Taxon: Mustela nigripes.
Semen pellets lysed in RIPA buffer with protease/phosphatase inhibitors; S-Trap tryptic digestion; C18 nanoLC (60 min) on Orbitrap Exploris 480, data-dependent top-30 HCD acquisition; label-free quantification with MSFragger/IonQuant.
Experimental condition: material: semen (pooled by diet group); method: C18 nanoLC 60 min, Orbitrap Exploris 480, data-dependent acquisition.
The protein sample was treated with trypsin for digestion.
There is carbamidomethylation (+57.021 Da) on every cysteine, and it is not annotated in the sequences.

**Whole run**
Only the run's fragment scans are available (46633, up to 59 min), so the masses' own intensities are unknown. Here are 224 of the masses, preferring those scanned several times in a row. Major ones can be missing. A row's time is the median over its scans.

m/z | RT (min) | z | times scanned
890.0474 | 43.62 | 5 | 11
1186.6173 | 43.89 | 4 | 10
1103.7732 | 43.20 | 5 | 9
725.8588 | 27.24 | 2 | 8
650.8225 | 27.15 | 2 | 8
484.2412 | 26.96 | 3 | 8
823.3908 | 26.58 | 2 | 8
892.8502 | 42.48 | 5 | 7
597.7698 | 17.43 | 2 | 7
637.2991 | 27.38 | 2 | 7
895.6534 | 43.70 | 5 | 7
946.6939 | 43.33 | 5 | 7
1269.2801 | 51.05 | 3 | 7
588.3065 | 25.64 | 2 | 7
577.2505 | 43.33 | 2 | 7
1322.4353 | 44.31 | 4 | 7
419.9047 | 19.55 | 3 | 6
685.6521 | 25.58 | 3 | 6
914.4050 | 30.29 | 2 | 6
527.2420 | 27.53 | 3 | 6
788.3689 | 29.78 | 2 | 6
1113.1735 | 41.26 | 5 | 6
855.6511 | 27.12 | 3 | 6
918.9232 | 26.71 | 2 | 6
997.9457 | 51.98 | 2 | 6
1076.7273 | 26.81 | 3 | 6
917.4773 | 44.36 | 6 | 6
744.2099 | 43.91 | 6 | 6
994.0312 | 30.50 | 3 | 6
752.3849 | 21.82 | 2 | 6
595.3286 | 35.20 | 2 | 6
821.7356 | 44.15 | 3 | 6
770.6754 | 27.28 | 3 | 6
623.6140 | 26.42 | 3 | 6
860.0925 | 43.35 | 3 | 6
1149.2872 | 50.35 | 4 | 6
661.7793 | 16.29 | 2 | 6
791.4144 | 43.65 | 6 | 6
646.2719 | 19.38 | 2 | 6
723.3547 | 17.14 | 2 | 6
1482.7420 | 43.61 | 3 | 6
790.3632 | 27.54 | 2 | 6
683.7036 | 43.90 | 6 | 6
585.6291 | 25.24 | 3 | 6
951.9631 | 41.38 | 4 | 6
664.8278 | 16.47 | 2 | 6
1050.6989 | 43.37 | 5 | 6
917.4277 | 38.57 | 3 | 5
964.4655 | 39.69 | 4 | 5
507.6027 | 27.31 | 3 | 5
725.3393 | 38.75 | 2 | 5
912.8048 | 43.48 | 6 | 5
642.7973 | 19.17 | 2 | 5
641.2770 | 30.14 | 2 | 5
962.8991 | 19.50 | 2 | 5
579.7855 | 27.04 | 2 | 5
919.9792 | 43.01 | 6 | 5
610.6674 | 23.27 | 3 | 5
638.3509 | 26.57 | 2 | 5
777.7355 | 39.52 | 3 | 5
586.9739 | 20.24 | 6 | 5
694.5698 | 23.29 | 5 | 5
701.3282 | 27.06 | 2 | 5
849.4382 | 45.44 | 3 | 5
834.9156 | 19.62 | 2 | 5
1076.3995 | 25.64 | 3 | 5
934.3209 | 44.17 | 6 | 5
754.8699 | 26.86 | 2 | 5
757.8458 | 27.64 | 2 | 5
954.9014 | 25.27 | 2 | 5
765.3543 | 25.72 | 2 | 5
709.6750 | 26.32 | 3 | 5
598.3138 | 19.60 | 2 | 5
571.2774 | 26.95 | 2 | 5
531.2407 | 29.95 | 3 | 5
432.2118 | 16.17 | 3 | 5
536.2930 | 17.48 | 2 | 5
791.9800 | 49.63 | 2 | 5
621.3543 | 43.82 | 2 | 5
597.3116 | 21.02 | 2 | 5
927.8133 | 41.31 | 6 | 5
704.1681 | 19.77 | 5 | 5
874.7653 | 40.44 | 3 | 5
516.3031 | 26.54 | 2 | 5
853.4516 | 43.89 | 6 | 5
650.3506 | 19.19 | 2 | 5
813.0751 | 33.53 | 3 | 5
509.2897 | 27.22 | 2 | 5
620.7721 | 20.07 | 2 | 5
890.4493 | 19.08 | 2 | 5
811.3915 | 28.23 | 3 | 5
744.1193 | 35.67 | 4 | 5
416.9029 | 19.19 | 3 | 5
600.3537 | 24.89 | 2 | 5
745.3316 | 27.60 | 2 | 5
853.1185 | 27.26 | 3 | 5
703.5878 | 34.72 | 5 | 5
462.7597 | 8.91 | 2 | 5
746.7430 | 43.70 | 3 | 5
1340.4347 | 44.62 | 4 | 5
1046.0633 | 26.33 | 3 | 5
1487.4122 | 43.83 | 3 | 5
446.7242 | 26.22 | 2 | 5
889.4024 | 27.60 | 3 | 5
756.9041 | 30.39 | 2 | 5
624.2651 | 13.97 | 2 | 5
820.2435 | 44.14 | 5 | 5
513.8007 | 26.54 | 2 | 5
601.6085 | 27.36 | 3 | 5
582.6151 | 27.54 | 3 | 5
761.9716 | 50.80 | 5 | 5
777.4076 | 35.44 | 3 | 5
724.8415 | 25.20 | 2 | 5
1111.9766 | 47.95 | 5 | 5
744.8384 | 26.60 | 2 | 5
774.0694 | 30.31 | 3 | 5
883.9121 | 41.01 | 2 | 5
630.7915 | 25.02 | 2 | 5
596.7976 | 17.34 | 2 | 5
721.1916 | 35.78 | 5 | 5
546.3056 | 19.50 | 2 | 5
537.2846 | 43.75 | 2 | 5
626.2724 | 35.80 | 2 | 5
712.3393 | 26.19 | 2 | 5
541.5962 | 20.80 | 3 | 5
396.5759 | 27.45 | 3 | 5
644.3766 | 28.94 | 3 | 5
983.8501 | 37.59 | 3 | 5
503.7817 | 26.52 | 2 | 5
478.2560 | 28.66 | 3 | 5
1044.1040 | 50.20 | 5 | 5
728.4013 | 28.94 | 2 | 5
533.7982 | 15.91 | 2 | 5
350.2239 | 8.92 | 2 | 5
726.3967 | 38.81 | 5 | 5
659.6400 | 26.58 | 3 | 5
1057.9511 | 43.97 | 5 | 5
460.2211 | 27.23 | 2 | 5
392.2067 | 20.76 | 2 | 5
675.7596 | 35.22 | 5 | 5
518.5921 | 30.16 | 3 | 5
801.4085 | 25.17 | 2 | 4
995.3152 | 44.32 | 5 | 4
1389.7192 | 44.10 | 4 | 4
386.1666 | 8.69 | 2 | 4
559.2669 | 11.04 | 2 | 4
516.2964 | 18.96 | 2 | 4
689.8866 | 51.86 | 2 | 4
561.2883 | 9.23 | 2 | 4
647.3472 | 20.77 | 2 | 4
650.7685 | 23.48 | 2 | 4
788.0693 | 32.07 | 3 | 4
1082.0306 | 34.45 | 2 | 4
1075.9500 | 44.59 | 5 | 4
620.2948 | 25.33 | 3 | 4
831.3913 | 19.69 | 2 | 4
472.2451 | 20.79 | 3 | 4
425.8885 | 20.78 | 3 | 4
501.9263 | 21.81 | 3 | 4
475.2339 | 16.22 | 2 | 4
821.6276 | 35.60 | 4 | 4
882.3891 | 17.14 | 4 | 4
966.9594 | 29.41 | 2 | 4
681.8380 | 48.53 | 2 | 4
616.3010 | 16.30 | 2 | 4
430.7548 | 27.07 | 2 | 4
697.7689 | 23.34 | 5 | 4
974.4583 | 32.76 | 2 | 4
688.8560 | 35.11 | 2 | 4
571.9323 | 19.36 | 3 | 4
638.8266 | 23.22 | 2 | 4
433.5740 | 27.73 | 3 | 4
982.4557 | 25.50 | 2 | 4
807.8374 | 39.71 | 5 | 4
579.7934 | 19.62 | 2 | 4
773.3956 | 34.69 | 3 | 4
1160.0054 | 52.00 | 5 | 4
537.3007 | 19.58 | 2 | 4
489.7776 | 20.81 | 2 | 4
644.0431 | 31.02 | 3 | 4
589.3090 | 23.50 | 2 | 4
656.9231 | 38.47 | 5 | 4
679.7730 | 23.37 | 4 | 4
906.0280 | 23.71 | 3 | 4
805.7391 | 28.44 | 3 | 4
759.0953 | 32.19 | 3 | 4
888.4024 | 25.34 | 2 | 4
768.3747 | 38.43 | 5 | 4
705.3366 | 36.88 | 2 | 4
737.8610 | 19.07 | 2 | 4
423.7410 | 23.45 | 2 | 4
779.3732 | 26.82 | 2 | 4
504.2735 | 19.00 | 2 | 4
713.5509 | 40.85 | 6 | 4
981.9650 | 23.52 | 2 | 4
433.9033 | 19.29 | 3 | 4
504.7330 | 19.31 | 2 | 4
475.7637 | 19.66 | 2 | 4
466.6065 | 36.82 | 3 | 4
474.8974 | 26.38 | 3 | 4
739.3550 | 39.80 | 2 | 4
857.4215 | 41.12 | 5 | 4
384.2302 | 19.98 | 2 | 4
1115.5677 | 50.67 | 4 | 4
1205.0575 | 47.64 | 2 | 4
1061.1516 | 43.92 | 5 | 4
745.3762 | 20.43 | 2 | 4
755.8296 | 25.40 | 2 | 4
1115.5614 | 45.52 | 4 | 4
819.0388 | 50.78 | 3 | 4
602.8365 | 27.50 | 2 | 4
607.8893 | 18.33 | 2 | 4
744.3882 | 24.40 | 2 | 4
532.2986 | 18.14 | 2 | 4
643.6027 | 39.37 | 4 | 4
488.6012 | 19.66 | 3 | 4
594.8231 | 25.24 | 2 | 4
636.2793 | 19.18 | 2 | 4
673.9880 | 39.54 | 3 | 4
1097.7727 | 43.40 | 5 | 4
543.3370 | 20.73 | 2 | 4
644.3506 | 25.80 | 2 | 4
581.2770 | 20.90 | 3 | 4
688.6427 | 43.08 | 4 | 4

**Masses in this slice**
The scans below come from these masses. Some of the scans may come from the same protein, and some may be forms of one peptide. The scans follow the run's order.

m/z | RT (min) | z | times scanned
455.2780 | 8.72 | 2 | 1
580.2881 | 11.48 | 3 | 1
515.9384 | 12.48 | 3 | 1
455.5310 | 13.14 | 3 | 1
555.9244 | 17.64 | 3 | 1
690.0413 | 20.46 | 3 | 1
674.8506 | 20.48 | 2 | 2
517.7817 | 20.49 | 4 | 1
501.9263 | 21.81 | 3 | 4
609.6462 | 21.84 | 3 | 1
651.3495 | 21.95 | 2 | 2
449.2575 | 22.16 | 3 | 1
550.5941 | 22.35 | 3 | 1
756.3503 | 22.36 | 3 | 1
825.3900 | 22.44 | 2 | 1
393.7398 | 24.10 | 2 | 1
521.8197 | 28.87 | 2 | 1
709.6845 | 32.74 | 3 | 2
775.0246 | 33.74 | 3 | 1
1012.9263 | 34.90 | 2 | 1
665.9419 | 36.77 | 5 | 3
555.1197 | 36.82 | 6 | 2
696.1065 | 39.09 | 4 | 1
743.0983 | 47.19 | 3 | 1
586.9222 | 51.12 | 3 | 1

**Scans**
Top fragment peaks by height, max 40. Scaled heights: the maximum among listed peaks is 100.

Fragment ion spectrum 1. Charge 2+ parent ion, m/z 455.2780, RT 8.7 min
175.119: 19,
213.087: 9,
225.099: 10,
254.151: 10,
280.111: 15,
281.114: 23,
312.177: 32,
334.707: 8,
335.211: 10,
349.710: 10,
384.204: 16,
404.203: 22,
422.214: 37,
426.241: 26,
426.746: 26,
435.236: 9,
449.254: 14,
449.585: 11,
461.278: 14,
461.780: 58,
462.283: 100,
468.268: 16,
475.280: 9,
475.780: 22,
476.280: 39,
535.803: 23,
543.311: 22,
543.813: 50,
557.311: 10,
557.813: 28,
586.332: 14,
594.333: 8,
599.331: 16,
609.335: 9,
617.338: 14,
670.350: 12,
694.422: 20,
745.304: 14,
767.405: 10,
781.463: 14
Candidate: KSPSHLLK (confidence 40%)
Labelled peaks: 694.422 [y(6)] | 781.463 [y(7)]

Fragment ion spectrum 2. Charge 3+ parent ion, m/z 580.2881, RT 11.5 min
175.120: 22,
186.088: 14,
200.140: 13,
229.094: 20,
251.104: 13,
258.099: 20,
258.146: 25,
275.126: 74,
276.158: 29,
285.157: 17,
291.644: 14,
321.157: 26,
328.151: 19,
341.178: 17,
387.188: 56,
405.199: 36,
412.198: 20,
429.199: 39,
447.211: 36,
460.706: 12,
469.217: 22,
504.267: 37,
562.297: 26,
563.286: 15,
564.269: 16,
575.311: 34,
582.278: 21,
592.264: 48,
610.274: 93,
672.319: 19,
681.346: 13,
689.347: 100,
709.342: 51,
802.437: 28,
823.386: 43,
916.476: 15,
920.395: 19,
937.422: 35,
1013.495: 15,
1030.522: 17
Candidate: HHATYVNNLNAVEEK (confidence 99%)
Labelled peaks: 276.158 [y(2)] | 405.199 [y(3)] | 504.267 [y(4)] | 575.311 [y(5)] | 689.347 [y(6)] | 802.437 [y(7)] | 916.476 [y(8)] | 1030.522 [y(9)] | 275.126 [b(2)] | 447.211 [b(4)] | 610.274 [b(5)] | 709.342 [b(6)] | 823.386 [b(7)] | 412.198 [b(7)^2] | 937.422 [b(8)] | 469.217 [b(8)^2] | 258.146 [y(2)-18] | 387.188 [y(3)-18] | 672.319 [y(6)-17] | 1013.495 [y(9)-17] | 328.151 [b(3)-18] | 429.199 [b(4)-18] | 592.264 [b(5)-18] | 920.395 [b(8)-17] | 460.706 [b(8)-17^2] | 582.278 [a(5)] | 681.346 [a(6)] | 186.088 [int(NA)] | 229.094 [int(NN)] | 285.157 [int(NAV)]

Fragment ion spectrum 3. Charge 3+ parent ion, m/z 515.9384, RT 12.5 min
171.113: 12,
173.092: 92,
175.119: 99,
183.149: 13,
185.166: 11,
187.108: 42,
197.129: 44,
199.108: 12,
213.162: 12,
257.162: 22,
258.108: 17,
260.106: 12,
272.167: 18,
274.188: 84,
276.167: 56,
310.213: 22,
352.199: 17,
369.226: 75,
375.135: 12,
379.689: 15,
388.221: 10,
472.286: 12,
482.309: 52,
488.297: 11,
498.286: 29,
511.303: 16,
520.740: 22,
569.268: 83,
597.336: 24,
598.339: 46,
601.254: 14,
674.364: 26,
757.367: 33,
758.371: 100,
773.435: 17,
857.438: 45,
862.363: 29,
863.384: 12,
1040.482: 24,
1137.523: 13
Candidate: PVLVPPAEHSQDTR (confidence 90%)
Labelled peaks: 175.119 [y(1)] | 276.167 [y(2)] | 1040.482 [y(9)] | 520.740 [y(9)^2] | 1137.523 [y(10)] | 569.268 [y(10)^2] | 197.129 [b(2)] | 310.213 [b(3)]

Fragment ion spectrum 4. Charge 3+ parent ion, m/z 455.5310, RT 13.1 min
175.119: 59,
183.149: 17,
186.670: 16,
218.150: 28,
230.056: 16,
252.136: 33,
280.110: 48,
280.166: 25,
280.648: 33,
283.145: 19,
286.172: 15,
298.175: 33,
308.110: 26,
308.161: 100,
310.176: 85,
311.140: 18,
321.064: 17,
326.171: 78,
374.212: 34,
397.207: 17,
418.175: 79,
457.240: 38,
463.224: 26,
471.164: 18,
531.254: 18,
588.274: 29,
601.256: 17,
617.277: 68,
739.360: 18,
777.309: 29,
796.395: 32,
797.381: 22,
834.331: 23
Candidate: CKELGCCFYK (confidence 99%)
Labelled peaks: 310.176 [y(2)] | 457.240 [y(3)] | 617.277 [y(4)] | 777.309 [y(5)] | 834.331 [y(6)] | 418.175 [b(3)] | 531.254 [b(4)] | 588.274 [b(5)]

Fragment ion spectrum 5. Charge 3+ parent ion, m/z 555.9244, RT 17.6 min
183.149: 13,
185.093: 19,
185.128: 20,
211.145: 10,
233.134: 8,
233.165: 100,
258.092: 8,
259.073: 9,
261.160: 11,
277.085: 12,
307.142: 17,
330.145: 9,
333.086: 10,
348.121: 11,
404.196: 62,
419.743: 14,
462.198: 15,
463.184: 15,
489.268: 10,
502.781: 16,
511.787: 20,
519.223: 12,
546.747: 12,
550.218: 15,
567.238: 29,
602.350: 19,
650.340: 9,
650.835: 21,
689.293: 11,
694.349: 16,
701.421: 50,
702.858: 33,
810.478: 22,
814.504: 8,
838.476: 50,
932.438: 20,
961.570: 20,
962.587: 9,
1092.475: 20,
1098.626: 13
Candidate: LAEM(ox)ICGDLKDPCK (confidence 90%)
Labelled peaks: 307.142 [y(2)] | 404.196 [y(3)] | 519.223 [y(4)] | 932.438 [y(8)] | 1092.475 [y(9)] | 546.747 [y(9)^2] | 185.128 [b(2)] | 333.086 [int(CGD)] | 348.121 [int(AEM(ox))]

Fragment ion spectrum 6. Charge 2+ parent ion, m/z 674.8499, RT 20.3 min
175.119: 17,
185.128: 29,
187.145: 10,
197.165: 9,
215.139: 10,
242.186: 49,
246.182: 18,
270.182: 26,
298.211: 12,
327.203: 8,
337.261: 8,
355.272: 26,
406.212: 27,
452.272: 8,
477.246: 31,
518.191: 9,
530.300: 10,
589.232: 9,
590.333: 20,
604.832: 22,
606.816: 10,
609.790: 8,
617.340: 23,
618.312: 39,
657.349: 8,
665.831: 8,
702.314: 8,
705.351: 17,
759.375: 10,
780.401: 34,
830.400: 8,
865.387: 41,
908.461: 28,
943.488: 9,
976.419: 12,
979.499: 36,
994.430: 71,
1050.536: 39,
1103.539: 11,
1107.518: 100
Candidate: LKIECDIACVK (confidence 99%)
Labelled peaks: 246.182 [y(2)] | 406.212 [y(3)] | 477.246 [y(4)] | 590.333 [y(5)] | 705.351 [y(6)] | 865.387 [y(7)] | 994.430 [y(8)] | 1107.518 [y(9)] | 618.312 [y(10)^2] | 242.186 [b(2)] | 355.272 [b(3)] | 759.375 [b(6)] | 943.488 [b(8)] | 1103.539 [b(9)] | 976.419 [y(8)-18] | 609.790 [y(10)-17^2] | 337.261 [b(3)-18] | 185.128 [int(IA)] | 518.191 [int(IECD)]

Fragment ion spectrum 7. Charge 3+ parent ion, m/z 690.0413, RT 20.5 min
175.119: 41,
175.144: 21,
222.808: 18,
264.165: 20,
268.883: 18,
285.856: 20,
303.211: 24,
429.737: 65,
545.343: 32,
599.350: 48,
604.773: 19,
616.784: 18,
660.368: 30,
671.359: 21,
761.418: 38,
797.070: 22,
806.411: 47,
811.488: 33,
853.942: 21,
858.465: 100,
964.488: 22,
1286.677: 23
Candidate: LKTNPVEGLSGNPTDLEKR (confidence 90%)
Labelled peaks: 175.119 [y(1)] | 303.211 [y(2)] | 545.343 [y(4)] | 660.368 [y(5)] | 761.418 [y(6)] | 858.465 [y(7)] | 429.737 [y(7)^2] | 1286.677 [y(12)] | 806.411 [y(15)^2] | 264.165 [y(4)-18^2]

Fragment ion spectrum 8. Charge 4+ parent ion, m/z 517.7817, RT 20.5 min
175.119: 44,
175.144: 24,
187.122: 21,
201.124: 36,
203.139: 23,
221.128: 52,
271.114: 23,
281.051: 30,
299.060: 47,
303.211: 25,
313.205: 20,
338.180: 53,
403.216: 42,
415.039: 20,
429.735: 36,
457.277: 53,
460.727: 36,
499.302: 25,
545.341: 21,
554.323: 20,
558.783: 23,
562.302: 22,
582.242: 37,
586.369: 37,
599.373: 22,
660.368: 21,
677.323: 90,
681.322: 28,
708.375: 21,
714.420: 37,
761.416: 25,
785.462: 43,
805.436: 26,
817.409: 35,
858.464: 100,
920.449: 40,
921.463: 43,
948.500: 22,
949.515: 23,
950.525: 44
Same neutral mass as scan 7, in a different charge state and at about the same time. Recurring here: that scan's y(1), y(2), y(4), y(5), y(6), y(7) and y(7)^2.
Candidate: LKTNPVEGLSGNPTDLEKR (confidence 99%)
Labelled peaks: 175.119 [y(1)] | 303.211 [y(2)] | 545.341 [y(4)] | 660.368 [y(5)] | 761.416 [y(6)] | 858.464 [y(7)] | 429.735 [y(7)^2] | 558.783 [y(10)^2] | 457.277 [b(4)] | 554.323 [b(5)]

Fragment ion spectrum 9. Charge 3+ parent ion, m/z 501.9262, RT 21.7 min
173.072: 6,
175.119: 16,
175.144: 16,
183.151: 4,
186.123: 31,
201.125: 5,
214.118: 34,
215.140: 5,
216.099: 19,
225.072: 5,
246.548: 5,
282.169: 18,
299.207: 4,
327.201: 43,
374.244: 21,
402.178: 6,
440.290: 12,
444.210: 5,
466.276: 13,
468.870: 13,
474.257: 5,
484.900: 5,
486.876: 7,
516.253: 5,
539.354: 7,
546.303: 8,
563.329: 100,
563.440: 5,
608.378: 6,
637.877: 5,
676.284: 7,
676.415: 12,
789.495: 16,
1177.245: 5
Candidate: not identified
A peptide near this m/z would explain some peaks: NVLIPPPPR, 2+, precursor 501.81. Ions: 175.119 [y(1)] | 214.118 [b(2)] | 327.201 [b(3)] | 440.290 [b(4)] | 466.276 [y(4)] | 563.329 [y(5)] | 676.415 [y(6)] | 789.495 [y(7)]

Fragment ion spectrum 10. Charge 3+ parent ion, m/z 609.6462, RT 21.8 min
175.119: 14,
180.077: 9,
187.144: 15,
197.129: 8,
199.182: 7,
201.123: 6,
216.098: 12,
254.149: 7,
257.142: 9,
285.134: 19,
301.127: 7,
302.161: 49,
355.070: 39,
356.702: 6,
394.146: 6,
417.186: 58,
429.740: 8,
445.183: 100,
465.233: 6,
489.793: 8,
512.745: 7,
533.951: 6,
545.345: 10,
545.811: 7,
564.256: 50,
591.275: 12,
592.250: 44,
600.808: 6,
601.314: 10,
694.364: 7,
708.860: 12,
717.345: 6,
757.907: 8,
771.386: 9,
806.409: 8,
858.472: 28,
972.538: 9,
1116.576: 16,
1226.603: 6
Compared with scan 8, this peptide measures about 241.18 Da lighter. The peaks in common include scan 8's y(1), y(4), y(7) and y(7)^2. Moved by the same mass: that scan's b(4) to 216.098 (b(2) here).
Candidate: TNPVEGLSGNPTDLEKR (confidence 90%)
Labelled peaks: 175.119 [y(1)] | 545.345 [y(4)] | 858.472 [y(7)] | 429.740 [y(7)^2] | 1116.576 [y(10)] | 757.907 [y(14)^2] | 806.409 [y(15)^2] | 216.098 [b(2)]

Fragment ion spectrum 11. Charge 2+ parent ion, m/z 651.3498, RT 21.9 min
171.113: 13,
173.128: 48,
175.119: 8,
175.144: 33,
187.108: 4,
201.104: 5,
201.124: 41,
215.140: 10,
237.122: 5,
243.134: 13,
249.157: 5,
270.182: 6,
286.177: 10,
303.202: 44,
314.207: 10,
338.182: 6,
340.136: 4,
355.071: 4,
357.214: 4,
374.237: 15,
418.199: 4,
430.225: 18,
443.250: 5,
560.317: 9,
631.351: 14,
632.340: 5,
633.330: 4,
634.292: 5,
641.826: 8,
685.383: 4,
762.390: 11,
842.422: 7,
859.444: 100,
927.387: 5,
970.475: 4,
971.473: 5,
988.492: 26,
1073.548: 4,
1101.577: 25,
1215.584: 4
Candidate: TVIEPMASQGLR (confidence 99%)
Labelled peaks: 175.119 [y(1)] | 560.317 [y(5)] | 631.351 [y(6)] | 762.390 [y(7)] | 859.444 [y(8)] | 430.225 [y(8)^2] | 988.492 [y(9)] | 1101.577 [y(10)] | 201.124 [b(2)] | 314.207 [b(3)] | 443.250 [b(4)] | 842.422 [y(8)-17] | 970.475 [y(9)-18] | 971.473 [y(9)-17] | 173.128 [a(2)] | 171.113 [int(GL)] | 215.140 [int(IE-28)] | 243.134 [int(IE)]

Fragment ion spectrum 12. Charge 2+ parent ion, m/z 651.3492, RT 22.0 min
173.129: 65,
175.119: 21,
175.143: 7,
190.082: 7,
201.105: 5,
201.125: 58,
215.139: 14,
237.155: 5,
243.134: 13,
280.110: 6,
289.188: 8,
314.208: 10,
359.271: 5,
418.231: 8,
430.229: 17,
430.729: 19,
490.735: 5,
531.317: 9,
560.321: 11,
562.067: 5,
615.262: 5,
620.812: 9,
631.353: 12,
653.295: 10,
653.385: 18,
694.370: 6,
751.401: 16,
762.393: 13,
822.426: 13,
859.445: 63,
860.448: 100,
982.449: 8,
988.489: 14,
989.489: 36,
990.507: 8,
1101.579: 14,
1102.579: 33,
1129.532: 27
Same precursor as scan 11 and at about the same time. The peaks in common include scan 11's y(1), y(5), y(6), y(7), y(8), y(8)^2, y(9) and y(10).
Candidate: TVIEPMASQGLR (confidence 99%)
Labelled peaks: 175.119 [y(1)] | 560.321 [y(5)] | 631.353 [y(6)] | 762.393 [y(7)] | 859.445 [y(8)] | 430.229 [y(8)^2] | 988.489 [y(9)] | 1101.579 [y(10)] | 201.125 [b(2)] | 314.208 [b(3)] | 173.129 [a(2)] | 215.139 [int(IE-28)] | 243.134 [int(IE)]

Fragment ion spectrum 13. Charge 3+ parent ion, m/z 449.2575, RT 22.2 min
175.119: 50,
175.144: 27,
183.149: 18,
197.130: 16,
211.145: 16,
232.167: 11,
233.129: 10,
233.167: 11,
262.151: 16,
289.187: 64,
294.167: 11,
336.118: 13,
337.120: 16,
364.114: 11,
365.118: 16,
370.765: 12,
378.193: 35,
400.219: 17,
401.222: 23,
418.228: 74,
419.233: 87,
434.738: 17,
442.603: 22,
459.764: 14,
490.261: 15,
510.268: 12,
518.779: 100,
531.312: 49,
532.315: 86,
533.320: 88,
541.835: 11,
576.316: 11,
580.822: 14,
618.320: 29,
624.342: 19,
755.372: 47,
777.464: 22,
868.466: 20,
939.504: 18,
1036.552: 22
Candidate: LPVPALHQSLDR (confidence 99%)
Labelled peaks: 175.119 [y(1)] | 490.261 [y(4)] | 618.320 [y(5)] | 755.372 [y(6)] | 378.193 [y(6)^2] | 868.466 [y(7)] | 434.738 [y(7)^2] | 939.504 [y(8)] | 1036.552 [y(9)] | 518.779 [y(9)^2] | 211.145 [b(2)] | 510.268 [y(9)-17^2] | 183.149 [a(2)]

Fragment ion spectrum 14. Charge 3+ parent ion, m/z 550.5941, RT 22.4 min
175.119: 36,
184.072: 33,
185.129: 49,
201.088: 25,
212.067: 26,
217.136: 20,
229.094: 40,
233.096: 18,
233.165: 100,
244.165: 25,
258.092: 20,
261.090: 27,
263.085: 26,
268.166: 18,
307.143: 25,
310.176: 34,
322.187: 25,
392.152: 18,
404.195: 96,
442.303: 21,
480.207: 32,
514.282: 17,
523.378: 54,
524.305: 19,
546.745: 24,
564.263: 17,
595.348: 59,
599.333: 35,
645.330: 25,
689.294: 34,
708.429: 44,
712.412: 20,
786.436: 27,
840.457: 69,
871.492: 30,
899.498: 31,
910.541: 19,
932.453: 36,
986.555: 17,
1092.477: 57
Compared with scan 5, this peptide measures about 15.99 Da lighter. The peaks in common include that scan's b(2), y(2), y(3), y(8), y(9) and y(9)^2.
Candidate: LAEMICGDLKDPCK (confidence 90%)
Labelled peaks: 307.143 [y(2)] | 404.195 [y(3)] | 932.453 [y(8)] | 1092.477 [y(9)] | 546.745 [y(9)^2] | 185.129 [b(2)]

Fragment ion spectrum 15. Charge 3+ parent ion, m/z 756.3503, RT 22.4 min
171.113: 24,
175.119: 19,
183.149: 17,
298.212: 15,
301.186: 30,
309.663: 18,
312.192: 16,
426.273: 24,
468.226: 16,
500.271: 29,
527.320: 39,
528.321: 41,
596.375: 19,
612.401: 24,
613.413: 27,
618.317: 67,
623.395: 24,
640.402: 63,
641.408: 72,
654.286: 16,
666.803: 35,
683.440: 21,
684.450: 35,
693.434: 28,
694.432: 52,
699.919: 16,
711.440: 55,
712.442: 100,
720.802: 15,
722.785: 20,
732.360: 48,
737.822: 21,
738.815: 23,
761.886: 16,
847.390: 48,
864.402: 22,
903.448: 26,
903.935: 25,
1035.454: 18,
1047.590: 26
Candidate: TPLLDEHEEENLDNPTSGTR (confidence 90%)
Labelled peaks: 175.119 [y(1)] | 618.317 [y(6)] | 309.663 [y(6)^2] | 732.360 [y(7)] | 847.390 [y(8)] | 666.803 [y(12)^2] | 312.192 [b(3)] | 468.226 [b(8)^2] | 654.286 [b(11)^2] | 171.113 [a(2)]

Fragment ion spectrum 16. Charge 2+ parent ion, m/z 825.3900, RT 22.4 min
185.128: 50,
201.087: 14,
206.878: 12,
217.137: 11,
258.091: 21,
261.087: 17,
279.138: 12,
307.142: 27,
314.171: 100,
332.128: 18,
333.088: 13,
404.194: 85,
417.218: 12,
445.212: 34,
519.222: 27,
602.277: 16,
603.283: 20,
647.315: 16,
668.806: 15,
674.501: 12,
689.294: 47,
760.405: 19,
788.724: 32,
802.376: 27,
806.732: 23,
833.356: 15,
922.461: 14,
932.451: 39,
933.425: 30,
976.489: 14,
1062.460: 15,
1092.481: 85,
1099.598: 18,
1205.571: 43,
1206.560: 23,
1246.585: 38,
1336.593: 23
Same neutral mass as scan 14, at another charge and at about the same time. Shared peaks include scan 14's b(2), y(2), y(3), y(8) and y(9).
Candidate: LAEMICGDLKDPCK (confidence 99%)
Labelled peaks: 307.142 [y(2)] | 404.194 [y(3)] | 519.222 [y(4)] | 647.315 [y(5)] | 760.405 [y(6)] | 932.451 [y(8)] | 1092.481 [y(9)] | 1205.571 [y(10)] | 603.283 [y(10)^2] | 1336.593 [y(11)] | 668.806 [y(11)^2] | 185.128 [b(2)] | 314.171 [b(3)] | 445.212 [b(4)] | 1246.585 [b(11)] | 417.218 [a(4)] | 201.087 [int(AE)] | 258.091 [int(PC)] | 332.128 [int(AEM)] | 333.088 [int(CGD)]

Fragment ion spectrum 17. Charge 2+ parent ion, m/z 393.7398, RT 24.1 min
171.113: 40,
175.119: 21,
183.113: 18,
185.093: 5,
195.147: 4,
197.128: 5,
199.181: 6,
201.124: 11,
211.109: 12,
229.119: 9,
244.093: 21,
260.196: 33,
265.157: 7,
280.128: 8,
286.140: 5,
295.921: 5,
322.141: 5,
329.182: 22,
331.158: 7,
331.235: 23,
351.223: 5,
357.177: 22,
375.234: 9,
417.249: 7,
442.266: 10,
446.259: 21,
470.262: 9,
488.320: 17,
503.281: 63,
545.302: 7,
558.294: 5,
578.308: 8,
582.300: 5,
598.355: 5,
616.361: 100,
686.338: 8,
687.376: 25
Candidate: no reliable match

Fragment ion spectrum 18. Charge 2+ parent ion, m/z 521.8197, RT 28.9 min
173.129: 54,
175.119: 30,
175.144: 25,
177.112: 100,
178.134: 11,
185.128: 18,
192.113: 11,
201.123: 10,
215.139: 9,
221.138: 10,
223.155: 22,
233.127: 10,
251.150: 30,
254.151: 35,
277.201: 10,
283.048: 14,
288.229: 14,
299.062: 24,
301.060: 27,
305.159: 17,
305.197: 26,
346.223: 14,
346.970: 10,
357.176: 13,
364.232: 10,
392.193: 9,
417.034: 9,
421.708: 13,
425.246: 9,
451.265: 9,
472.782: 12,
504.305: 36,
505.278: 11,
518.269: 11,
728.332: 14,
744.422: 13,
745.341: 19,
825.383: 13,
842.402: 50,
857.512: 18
Candidate: not identified

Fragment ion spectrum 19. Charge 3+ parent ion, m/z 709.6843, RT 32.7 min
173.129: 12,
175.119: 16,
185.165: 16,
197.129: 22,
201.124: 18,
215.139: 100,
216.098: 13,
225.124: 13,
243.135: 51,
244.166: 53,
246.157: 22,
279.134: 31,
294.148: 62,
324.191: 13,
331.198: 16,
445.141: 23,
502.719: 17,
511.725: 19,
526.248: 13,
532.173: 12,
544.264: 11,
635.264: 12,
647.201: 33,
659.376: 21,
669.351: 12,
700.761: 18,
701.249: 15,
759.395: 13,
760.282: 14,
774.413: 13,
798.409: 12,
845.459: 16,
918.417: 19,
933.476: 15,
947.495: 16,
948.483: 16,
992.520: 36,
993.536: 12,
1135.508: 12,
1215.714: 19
Candidate: FN(deam)GGGHINHSIFWTNLSPK (confidence 55%) / FNGGGHIN(deam)HSIFWTNLSPK (confidence 30%)
Labelled peaks (first sequence): 244.166 [y(2)] | 331.198 [y(3)] | 659.376 [y(6)] | 845.459 [y(7)] | 992.520 [y(8)] | 511.725 [b(10)^2] | 502.719 [b(10)-18^2]

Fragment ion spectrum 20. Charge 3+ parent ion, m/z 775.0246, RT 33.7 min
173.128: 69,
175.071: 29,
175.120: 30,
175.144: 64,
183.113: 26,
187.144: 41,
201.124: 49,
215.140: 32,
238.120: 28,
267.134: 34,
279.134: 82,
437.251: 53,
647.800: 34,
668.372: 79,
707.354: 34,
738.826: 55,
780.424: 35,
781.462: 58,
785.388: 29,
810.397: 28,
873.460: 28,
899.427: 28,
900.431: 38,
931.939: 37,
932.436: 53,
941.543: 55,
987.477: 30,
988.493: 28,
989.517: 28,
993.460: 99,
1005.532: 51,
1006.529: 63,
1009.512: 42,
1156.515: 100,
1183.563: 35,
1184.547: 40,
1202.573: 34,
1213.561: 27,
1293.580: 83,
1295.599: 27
Candidate: SSDGIDQINVHYGGVMNLCSR at M+1 (confidence 90%)
Labelled peaks: 175.120 [y(1)] | 993.460 [y(9)] | 1156.515 [y(10)] | 1293.580 [y(11)] | 810.397 [y(14)^2] | 931.939 [y(16)^2] | 988.493 [y(17)^2] | 175.071 [b(2)] | 932.436 [y(16)^2 iso1]

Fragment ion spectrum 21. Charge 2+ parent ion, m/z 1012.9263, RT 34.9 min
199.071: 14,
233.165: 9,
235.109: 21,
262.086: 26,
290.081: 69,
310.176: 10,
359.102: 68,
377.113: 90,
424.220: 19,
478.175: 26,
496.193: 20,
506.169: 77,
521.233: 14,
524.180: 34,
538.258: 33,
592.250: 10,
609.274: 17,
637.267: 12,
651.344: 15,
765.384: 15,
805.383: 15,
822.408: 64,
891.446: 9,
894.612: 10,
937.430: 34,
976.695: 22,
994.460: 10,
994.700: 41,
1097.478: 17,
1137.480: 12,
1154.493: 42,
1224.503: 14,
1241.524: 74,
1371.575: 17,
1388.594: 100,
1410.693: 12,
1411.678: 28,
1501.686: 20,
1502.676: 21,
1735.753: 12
Candidate: CESFIFSGCN(deam)GNLNNYK (confidence 99%)
Labelled peaks: 310.176 [y(2)] | 424.220 [y(3)] | 538.258 [y(4)] | 651.344 [y(5)] | 765.384 [y(6)] | 822.408 [y(7)] | 937.430 [y(8)] | 1097.478 [y(9)] | 1154.493 [y(10)] | 1241.524 [y(11)] | 1388.594 [y(12)] | 1501.686 [y(13)] | 1735.753 [y(15)] | 290.081 [b(2)] | 377.113 [b(3)] | 524.180 [b(4)] | 637.267 [b(5)] | 521.233 [y(4)-17] | 805.383 [y(7)-17] | 1137.480 [y(10)-17] | 1224.503 [y(11)-17] | 1371.575 [y(12)-17] | 359.102 [b(3)-18] | 506.169 [b(4)-18] | 262.086 [a(2)] | 609.274 [a(5)] | 235.109 [int(SF)]

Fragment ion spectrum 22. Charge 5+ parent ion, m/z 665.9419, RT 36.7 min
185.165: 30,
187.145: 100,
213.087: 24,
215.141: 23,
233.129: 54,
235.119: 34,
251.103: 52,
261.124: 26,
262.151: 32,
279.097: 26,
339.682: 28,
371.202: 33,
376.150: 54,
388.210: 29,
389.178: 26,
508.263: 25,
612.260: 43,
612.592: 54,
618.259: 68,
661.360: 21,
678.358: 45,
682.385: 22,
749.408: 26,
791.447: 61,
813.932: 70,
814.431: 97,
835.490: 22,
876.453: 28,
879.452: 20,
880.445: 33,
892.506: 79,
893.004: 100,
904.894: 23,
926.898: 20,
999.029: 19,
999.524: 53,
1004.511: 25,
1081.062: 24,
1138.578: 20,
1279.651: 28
Candidate: KHSLPDLPYDYGALEPHISAQIMQLHHSK (confidence 90%)
Labelled peaks: 371.202 [y(3)] | 508.263 [y(4)] | 749.408 [y(6)] | 880.445 [y(7)] | 1279.651 [y(11)] | 813.932 [y(14)^2] | 999.029 [y(18)^2] | 678.358 [b(6)] | 339.682 [b(6)^2] | 791.447 [b(7)] | 376.150 [int(PYD)] | 388.210 [int(LHH)] | 814.431 [y(14)^2 iso1]

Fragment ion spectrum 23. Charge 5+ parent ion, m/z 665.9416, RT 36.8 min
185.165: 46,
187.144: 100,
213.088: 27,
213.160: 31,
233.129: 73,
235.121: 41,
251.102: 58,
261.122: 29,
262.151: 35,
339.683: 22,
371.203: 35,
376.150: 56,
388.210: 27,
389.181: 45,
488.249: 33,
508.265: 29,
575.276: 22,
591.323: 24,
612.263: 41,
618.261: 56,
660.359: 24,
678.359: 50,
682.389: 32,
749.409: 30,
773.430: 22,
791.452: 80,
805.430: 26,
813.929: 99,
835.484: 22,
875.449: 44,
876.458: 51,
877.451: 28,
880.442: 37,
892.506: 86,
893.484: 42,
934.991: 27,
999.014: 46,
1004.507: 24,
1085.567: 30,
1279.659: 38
The same precursor as scan 22 and at about the same time. The peaks in common include scan 22's b(7), y(3), y(4), y(6), y(7), y(11), y(14)^2 and y(18)^2.
Candidate: KHSLPDLPYDYGALEPHISAQIMQLHHSK (confidence 90%)
Labelled peaks: 371.203 [y(3)] | 508.265 [y(4)] | 749.409 [y(6)] | 880.442 [y(7)] | 1279.659 [y(11)] | 813.929 [y(14)^2] | 934.991 [y(16)^2] | 999.014 [y(18)^2] | 678.359 [b(6)] | 339.683 [b(6)^2] | 791.452 [b(7)] | 805.430 [y(14)-17^2] | 660.359 [b(6)-18] | 773.430 [b(7)-18] | 575.276 [b(10)-17^2] | 376.150 [int(PYD)] | 388.210 [int(LHH)]

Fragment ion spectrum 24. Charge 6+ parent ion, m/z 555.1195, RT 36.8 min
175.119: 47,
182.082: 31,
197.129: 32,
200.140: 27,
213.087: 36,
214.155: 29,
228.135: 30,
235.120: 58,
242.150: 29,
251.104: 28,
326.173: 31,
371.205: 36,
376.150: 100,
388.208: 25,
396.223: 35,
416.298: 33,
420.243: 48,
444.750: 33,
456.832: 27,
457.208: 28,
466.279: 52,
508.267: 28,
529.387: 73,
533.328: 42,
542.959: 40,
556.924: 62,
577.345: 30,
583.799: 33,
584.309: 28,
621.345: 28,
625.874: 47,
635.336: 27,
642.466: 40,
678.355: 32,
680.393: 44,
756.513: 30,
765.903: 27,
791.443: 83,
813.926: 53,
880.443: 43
Same neutral mass as scan 22, in a different charge state and at about the same time. Recurring here: scan 22's b(6), b(7), y(3), y(4), y(7) and y(14)^2.
Candidate: KHSLPDLPYDYGALEPHISAQIMQLHHSK (confidence 90%)
Labelled peaks: 371.205 [y(3)] | 508.267 [y(4)] | 621.345 [y(5)] | 880.443 [y(7)] | 813.926 [y(14)^2] | 542.959 [y(14)^3] | 466.279 [b(4)] | 678.355 [b(6)] | 791.443 [b(7)] | 396.223 [b(7)^2] | 444.750 [b(8)^2] | 583.799 [b(10)^2] | 242.150 [int(GAL)] | 326.173 [int(LPD)] | 376.150 [int(PYD)] | 388.208 [int(LHH)]

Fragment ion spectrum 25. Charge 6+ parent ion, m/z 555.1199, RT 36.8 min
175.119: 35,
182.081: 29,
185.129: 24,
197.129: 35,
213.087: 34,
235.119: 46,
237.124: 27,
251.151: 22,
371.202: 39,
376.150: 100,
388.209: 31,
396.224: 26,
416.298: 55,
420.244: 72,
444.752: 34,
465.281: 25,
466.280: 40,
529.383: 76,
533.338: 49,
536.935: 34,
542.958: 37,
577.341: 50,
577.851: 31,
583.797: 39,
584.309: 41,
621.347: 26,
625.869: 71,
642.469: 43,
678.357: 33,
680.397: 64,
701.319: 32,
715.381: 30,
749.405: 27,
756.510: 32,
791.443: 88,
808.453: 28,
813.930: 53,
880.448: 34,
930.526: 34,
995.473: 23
The same precursor as scan 24 and at about the same time. The peaks in common include scan 24's b(7)^2, b(8)^2, b(10)^2, y(3), y(5), y(7), y(14)^2 and y(14)^3.
Candidate: KHSLPDLPYDYGALEPHISAQIMQLHHSK (confidence 90%)
Labelled peaks: 371.202 [y(3)] | 621.347 [y(5)] | 749.405 [y(6)] | 880.448 [y(7)] | 813.930 [y(14)^2] | 542.958 [y(14)^3] | 466.280 [b(4)] | 678.357 [b(6)] | 791.443 [b(7)] | 396.224 [b(7)^2] | 444.752 [b(8)^2] | 583.797 [b(10)^2] | 376.150 [int(PYD)] | 388.209 [int(LHH)] | 701.319 [int(PDLPYD)]

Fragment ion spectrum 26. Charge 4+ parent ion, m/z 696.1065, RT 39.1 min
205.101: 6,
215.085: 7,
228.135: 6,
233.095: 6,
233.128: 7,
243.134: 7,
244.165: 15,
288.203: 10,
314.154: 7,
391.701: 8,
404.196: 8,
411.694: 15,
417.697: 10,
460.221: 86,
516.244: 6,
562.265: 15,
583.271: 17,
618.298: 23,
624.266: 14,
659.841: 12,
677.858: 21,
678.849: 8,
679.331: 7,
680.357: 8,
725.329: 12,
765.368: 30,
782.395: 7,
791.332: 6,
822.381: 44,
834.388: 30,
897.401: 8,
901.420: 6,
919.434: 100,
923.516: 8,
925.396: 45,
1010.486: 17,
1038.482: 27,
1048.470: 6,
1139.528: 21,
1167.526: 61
Candidate: MTVVQAYIGDTHYHQIPSPDALVPK at M+1 (confidence 35%)
Labelled peaks: 244.165 [y(2)] | 923.516 [y(9)] | 233.095 [b(2)] | 215.085 [b(2)-18] | 314.154 [b(3)-18] | 205.101 [a(2)]

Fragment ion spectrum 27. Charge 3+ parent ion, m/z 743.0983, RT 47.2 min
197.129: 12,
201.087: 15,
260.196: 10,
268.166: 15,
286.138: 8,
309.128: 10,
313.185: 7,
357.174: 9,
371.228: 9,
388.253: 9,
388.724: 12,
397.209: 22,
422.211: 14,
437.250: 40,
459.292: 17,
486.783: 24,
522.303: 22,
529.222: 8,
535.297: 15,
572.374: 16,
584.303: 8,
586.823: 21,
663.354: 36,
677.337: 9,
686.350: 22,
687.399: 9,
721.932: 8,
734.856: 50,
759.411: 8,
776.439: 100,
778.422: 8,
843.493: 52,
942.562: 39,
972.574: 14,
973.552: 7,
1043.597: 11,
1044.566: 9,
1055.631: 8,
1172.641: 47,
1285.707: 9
Candidate: NGHIIQLPVAEIVVGDIAQIK (confidence 99%)
Labelled peaks: 260.196 [y(2)] | 388.253 [y(3)] | 459.292 [y(4)] | 572.374 [y(5)] | 687.399 [y(6)] | 843.493 [y(8)] | 942.562 [y(9)] | 1055.631 [y(10)] | 309.128 [b(3)] | 422.211 [b(4)] | 535.297 [b(5)] | 663.354 [b(6)] | 776.439 [b(7)] | 388.724 [b(7)^2] | 437.250 [b(8)^2] | 972.574 [b(9)] | 486.783 [b(9)^2] | 1043.597 [b(10)] | 522.303 [b(10)^2] | 1172.641 [b(11)] | 586.823 [b(11)^2] | 1285.707 [b(12)] | 371.228 [y(3)-17] | 759.411 [b(7)-17] | 197.129 [int(PV)] | 201.087 [int(AE)] | 268.166 [int(PVA)] | 286.138 [int(GDI)] | 313.185 [int(IAQ)] | 357.174 [int(GDIA)] | 397.209 [int(PVAE)]

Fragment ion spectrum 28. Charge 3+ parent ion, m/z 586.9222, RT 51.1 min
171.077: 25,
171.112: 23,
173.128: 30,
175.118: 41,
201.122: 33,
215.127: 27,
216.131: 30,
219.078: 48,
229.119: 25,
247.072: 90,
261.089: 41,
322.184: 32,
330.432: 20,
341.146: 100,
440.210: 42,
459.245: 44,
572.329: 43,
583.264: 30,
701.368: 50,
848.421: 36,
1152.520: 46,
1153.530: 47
Candidate: MDMEVGSCFEIHFR at M+1 (confidence 99%)
Labelled peaks: 175.118 [y(1)] | 322.184 [y(2)] | 459.245 [y(3)] | 572.329 [y(4)] | 701.368 [y(5)] | 1152.520 [y(9)] | 247.072 [b(2)] | 219.078 [a(2)] | 201.122 [int(EV-28)] | 229.119 [int(EV)] | 261.089 [int(ME)] | 1153.530 [y(9) iso1]

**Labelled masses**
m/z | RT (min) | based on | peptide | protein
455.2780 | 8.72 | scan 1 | KSPSHLLK (only a guess) | TEX29, if the peptide is right
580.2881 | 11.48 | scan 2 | HHATYVNNLNAVEEK | SOD2
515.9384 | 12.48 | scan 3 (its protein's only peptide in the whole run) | PVLVPPAEHSQDTR | TEKTL1 (rests on one peptide)
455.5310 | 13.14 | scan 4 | CKELGCCFYK | TEX29
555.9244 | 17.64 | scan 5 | LAEM(ox)ICGDLKDPCK | SPINT4
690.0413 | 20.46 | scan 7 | LKTNPVEGLSGNPTDLEKR | ATP2B4
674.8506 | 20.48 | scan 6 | LKIECDIACVK | SPINT4
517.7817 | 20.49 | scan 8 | LKTNPVEGLSGNPTDLEKR | ATP2B4
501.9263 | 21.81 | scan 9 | unlabelled | -
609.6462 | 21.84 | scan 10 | TNPVEGLSGNPTDLEKR | ATP2B4
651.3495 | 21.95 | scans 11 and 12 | TVIEPMASQGLR | ATP2B4
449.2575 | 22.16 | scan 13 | LPVPALHQSLDR | CRAT
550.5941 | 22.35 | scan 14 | LAEMICGDLKDPCK | SPINT4
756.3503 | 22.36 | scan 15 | TPLLDEHEEENLDNPTSGTR | ATP2B4
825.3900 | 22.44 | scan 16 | LAEMICGDLKDPCK | SPINT4
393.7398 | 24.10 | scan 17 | unlabelled | -
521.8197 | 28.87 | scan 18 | unlabelled | -
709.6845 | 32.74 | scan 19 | FN(deam)GGGHINHSIFWTNLSPK (site uncertain) | SOD2
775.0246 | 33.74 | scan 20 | SSDGIDQINVHYGGVMNLCSR at M+1 | ATP2B4
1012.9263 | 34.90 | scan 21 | CESFIFSGCN(deam)GNLNNYK | SPINT4
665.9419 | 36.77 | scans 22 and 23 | KHSLPDLPYDYGALEPHISAQIMQLHHSK | SOD2
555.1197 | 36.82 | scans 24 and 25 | KHSLPDLPYDYGALEPHISAQIMQLHHSK | SOD2
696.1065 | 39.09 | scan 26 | MTVVQAYIGDTHYHQIPSPDALVPK at M+1 (only a guess) | ATP2B4, if the peptide is right
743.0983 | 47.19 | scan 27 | NGHIIQLPVAEIVVGDIAQIK | ATP2B4
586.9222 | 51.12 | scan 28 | MDMEVGSCFEIHFR at M+1 | SPINT4

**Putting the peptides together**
- Scans 2, 19, 22, 23, 24 and 25: 3 peptides of Superoxide dismutase (SOD2, M3Y105, Mustela putorius). These scans cover residues 25-68 and 90-108 of its 222 residues.
- Scans 5, 6, 14, 16, 21 and 28: 4 peptides of Kunitz-type protease inhibitor 4 (SPINT4, A0A8U0MLH5, Mustela putorius). These scans cover residues 29-56 and 66-93 of its 98 residues.
- Scans 7, 8, 10, 11, 12, 15, 20 and 27: 6 peptides of Calcium-transporting ATPase (ATP2B4, A0A8U0NVF0, Mustela putorius). These scans cover residues 37-76, 195-215, 625-636 and 1181-1200 of its 1242 residues. Scan 26 may belong here too.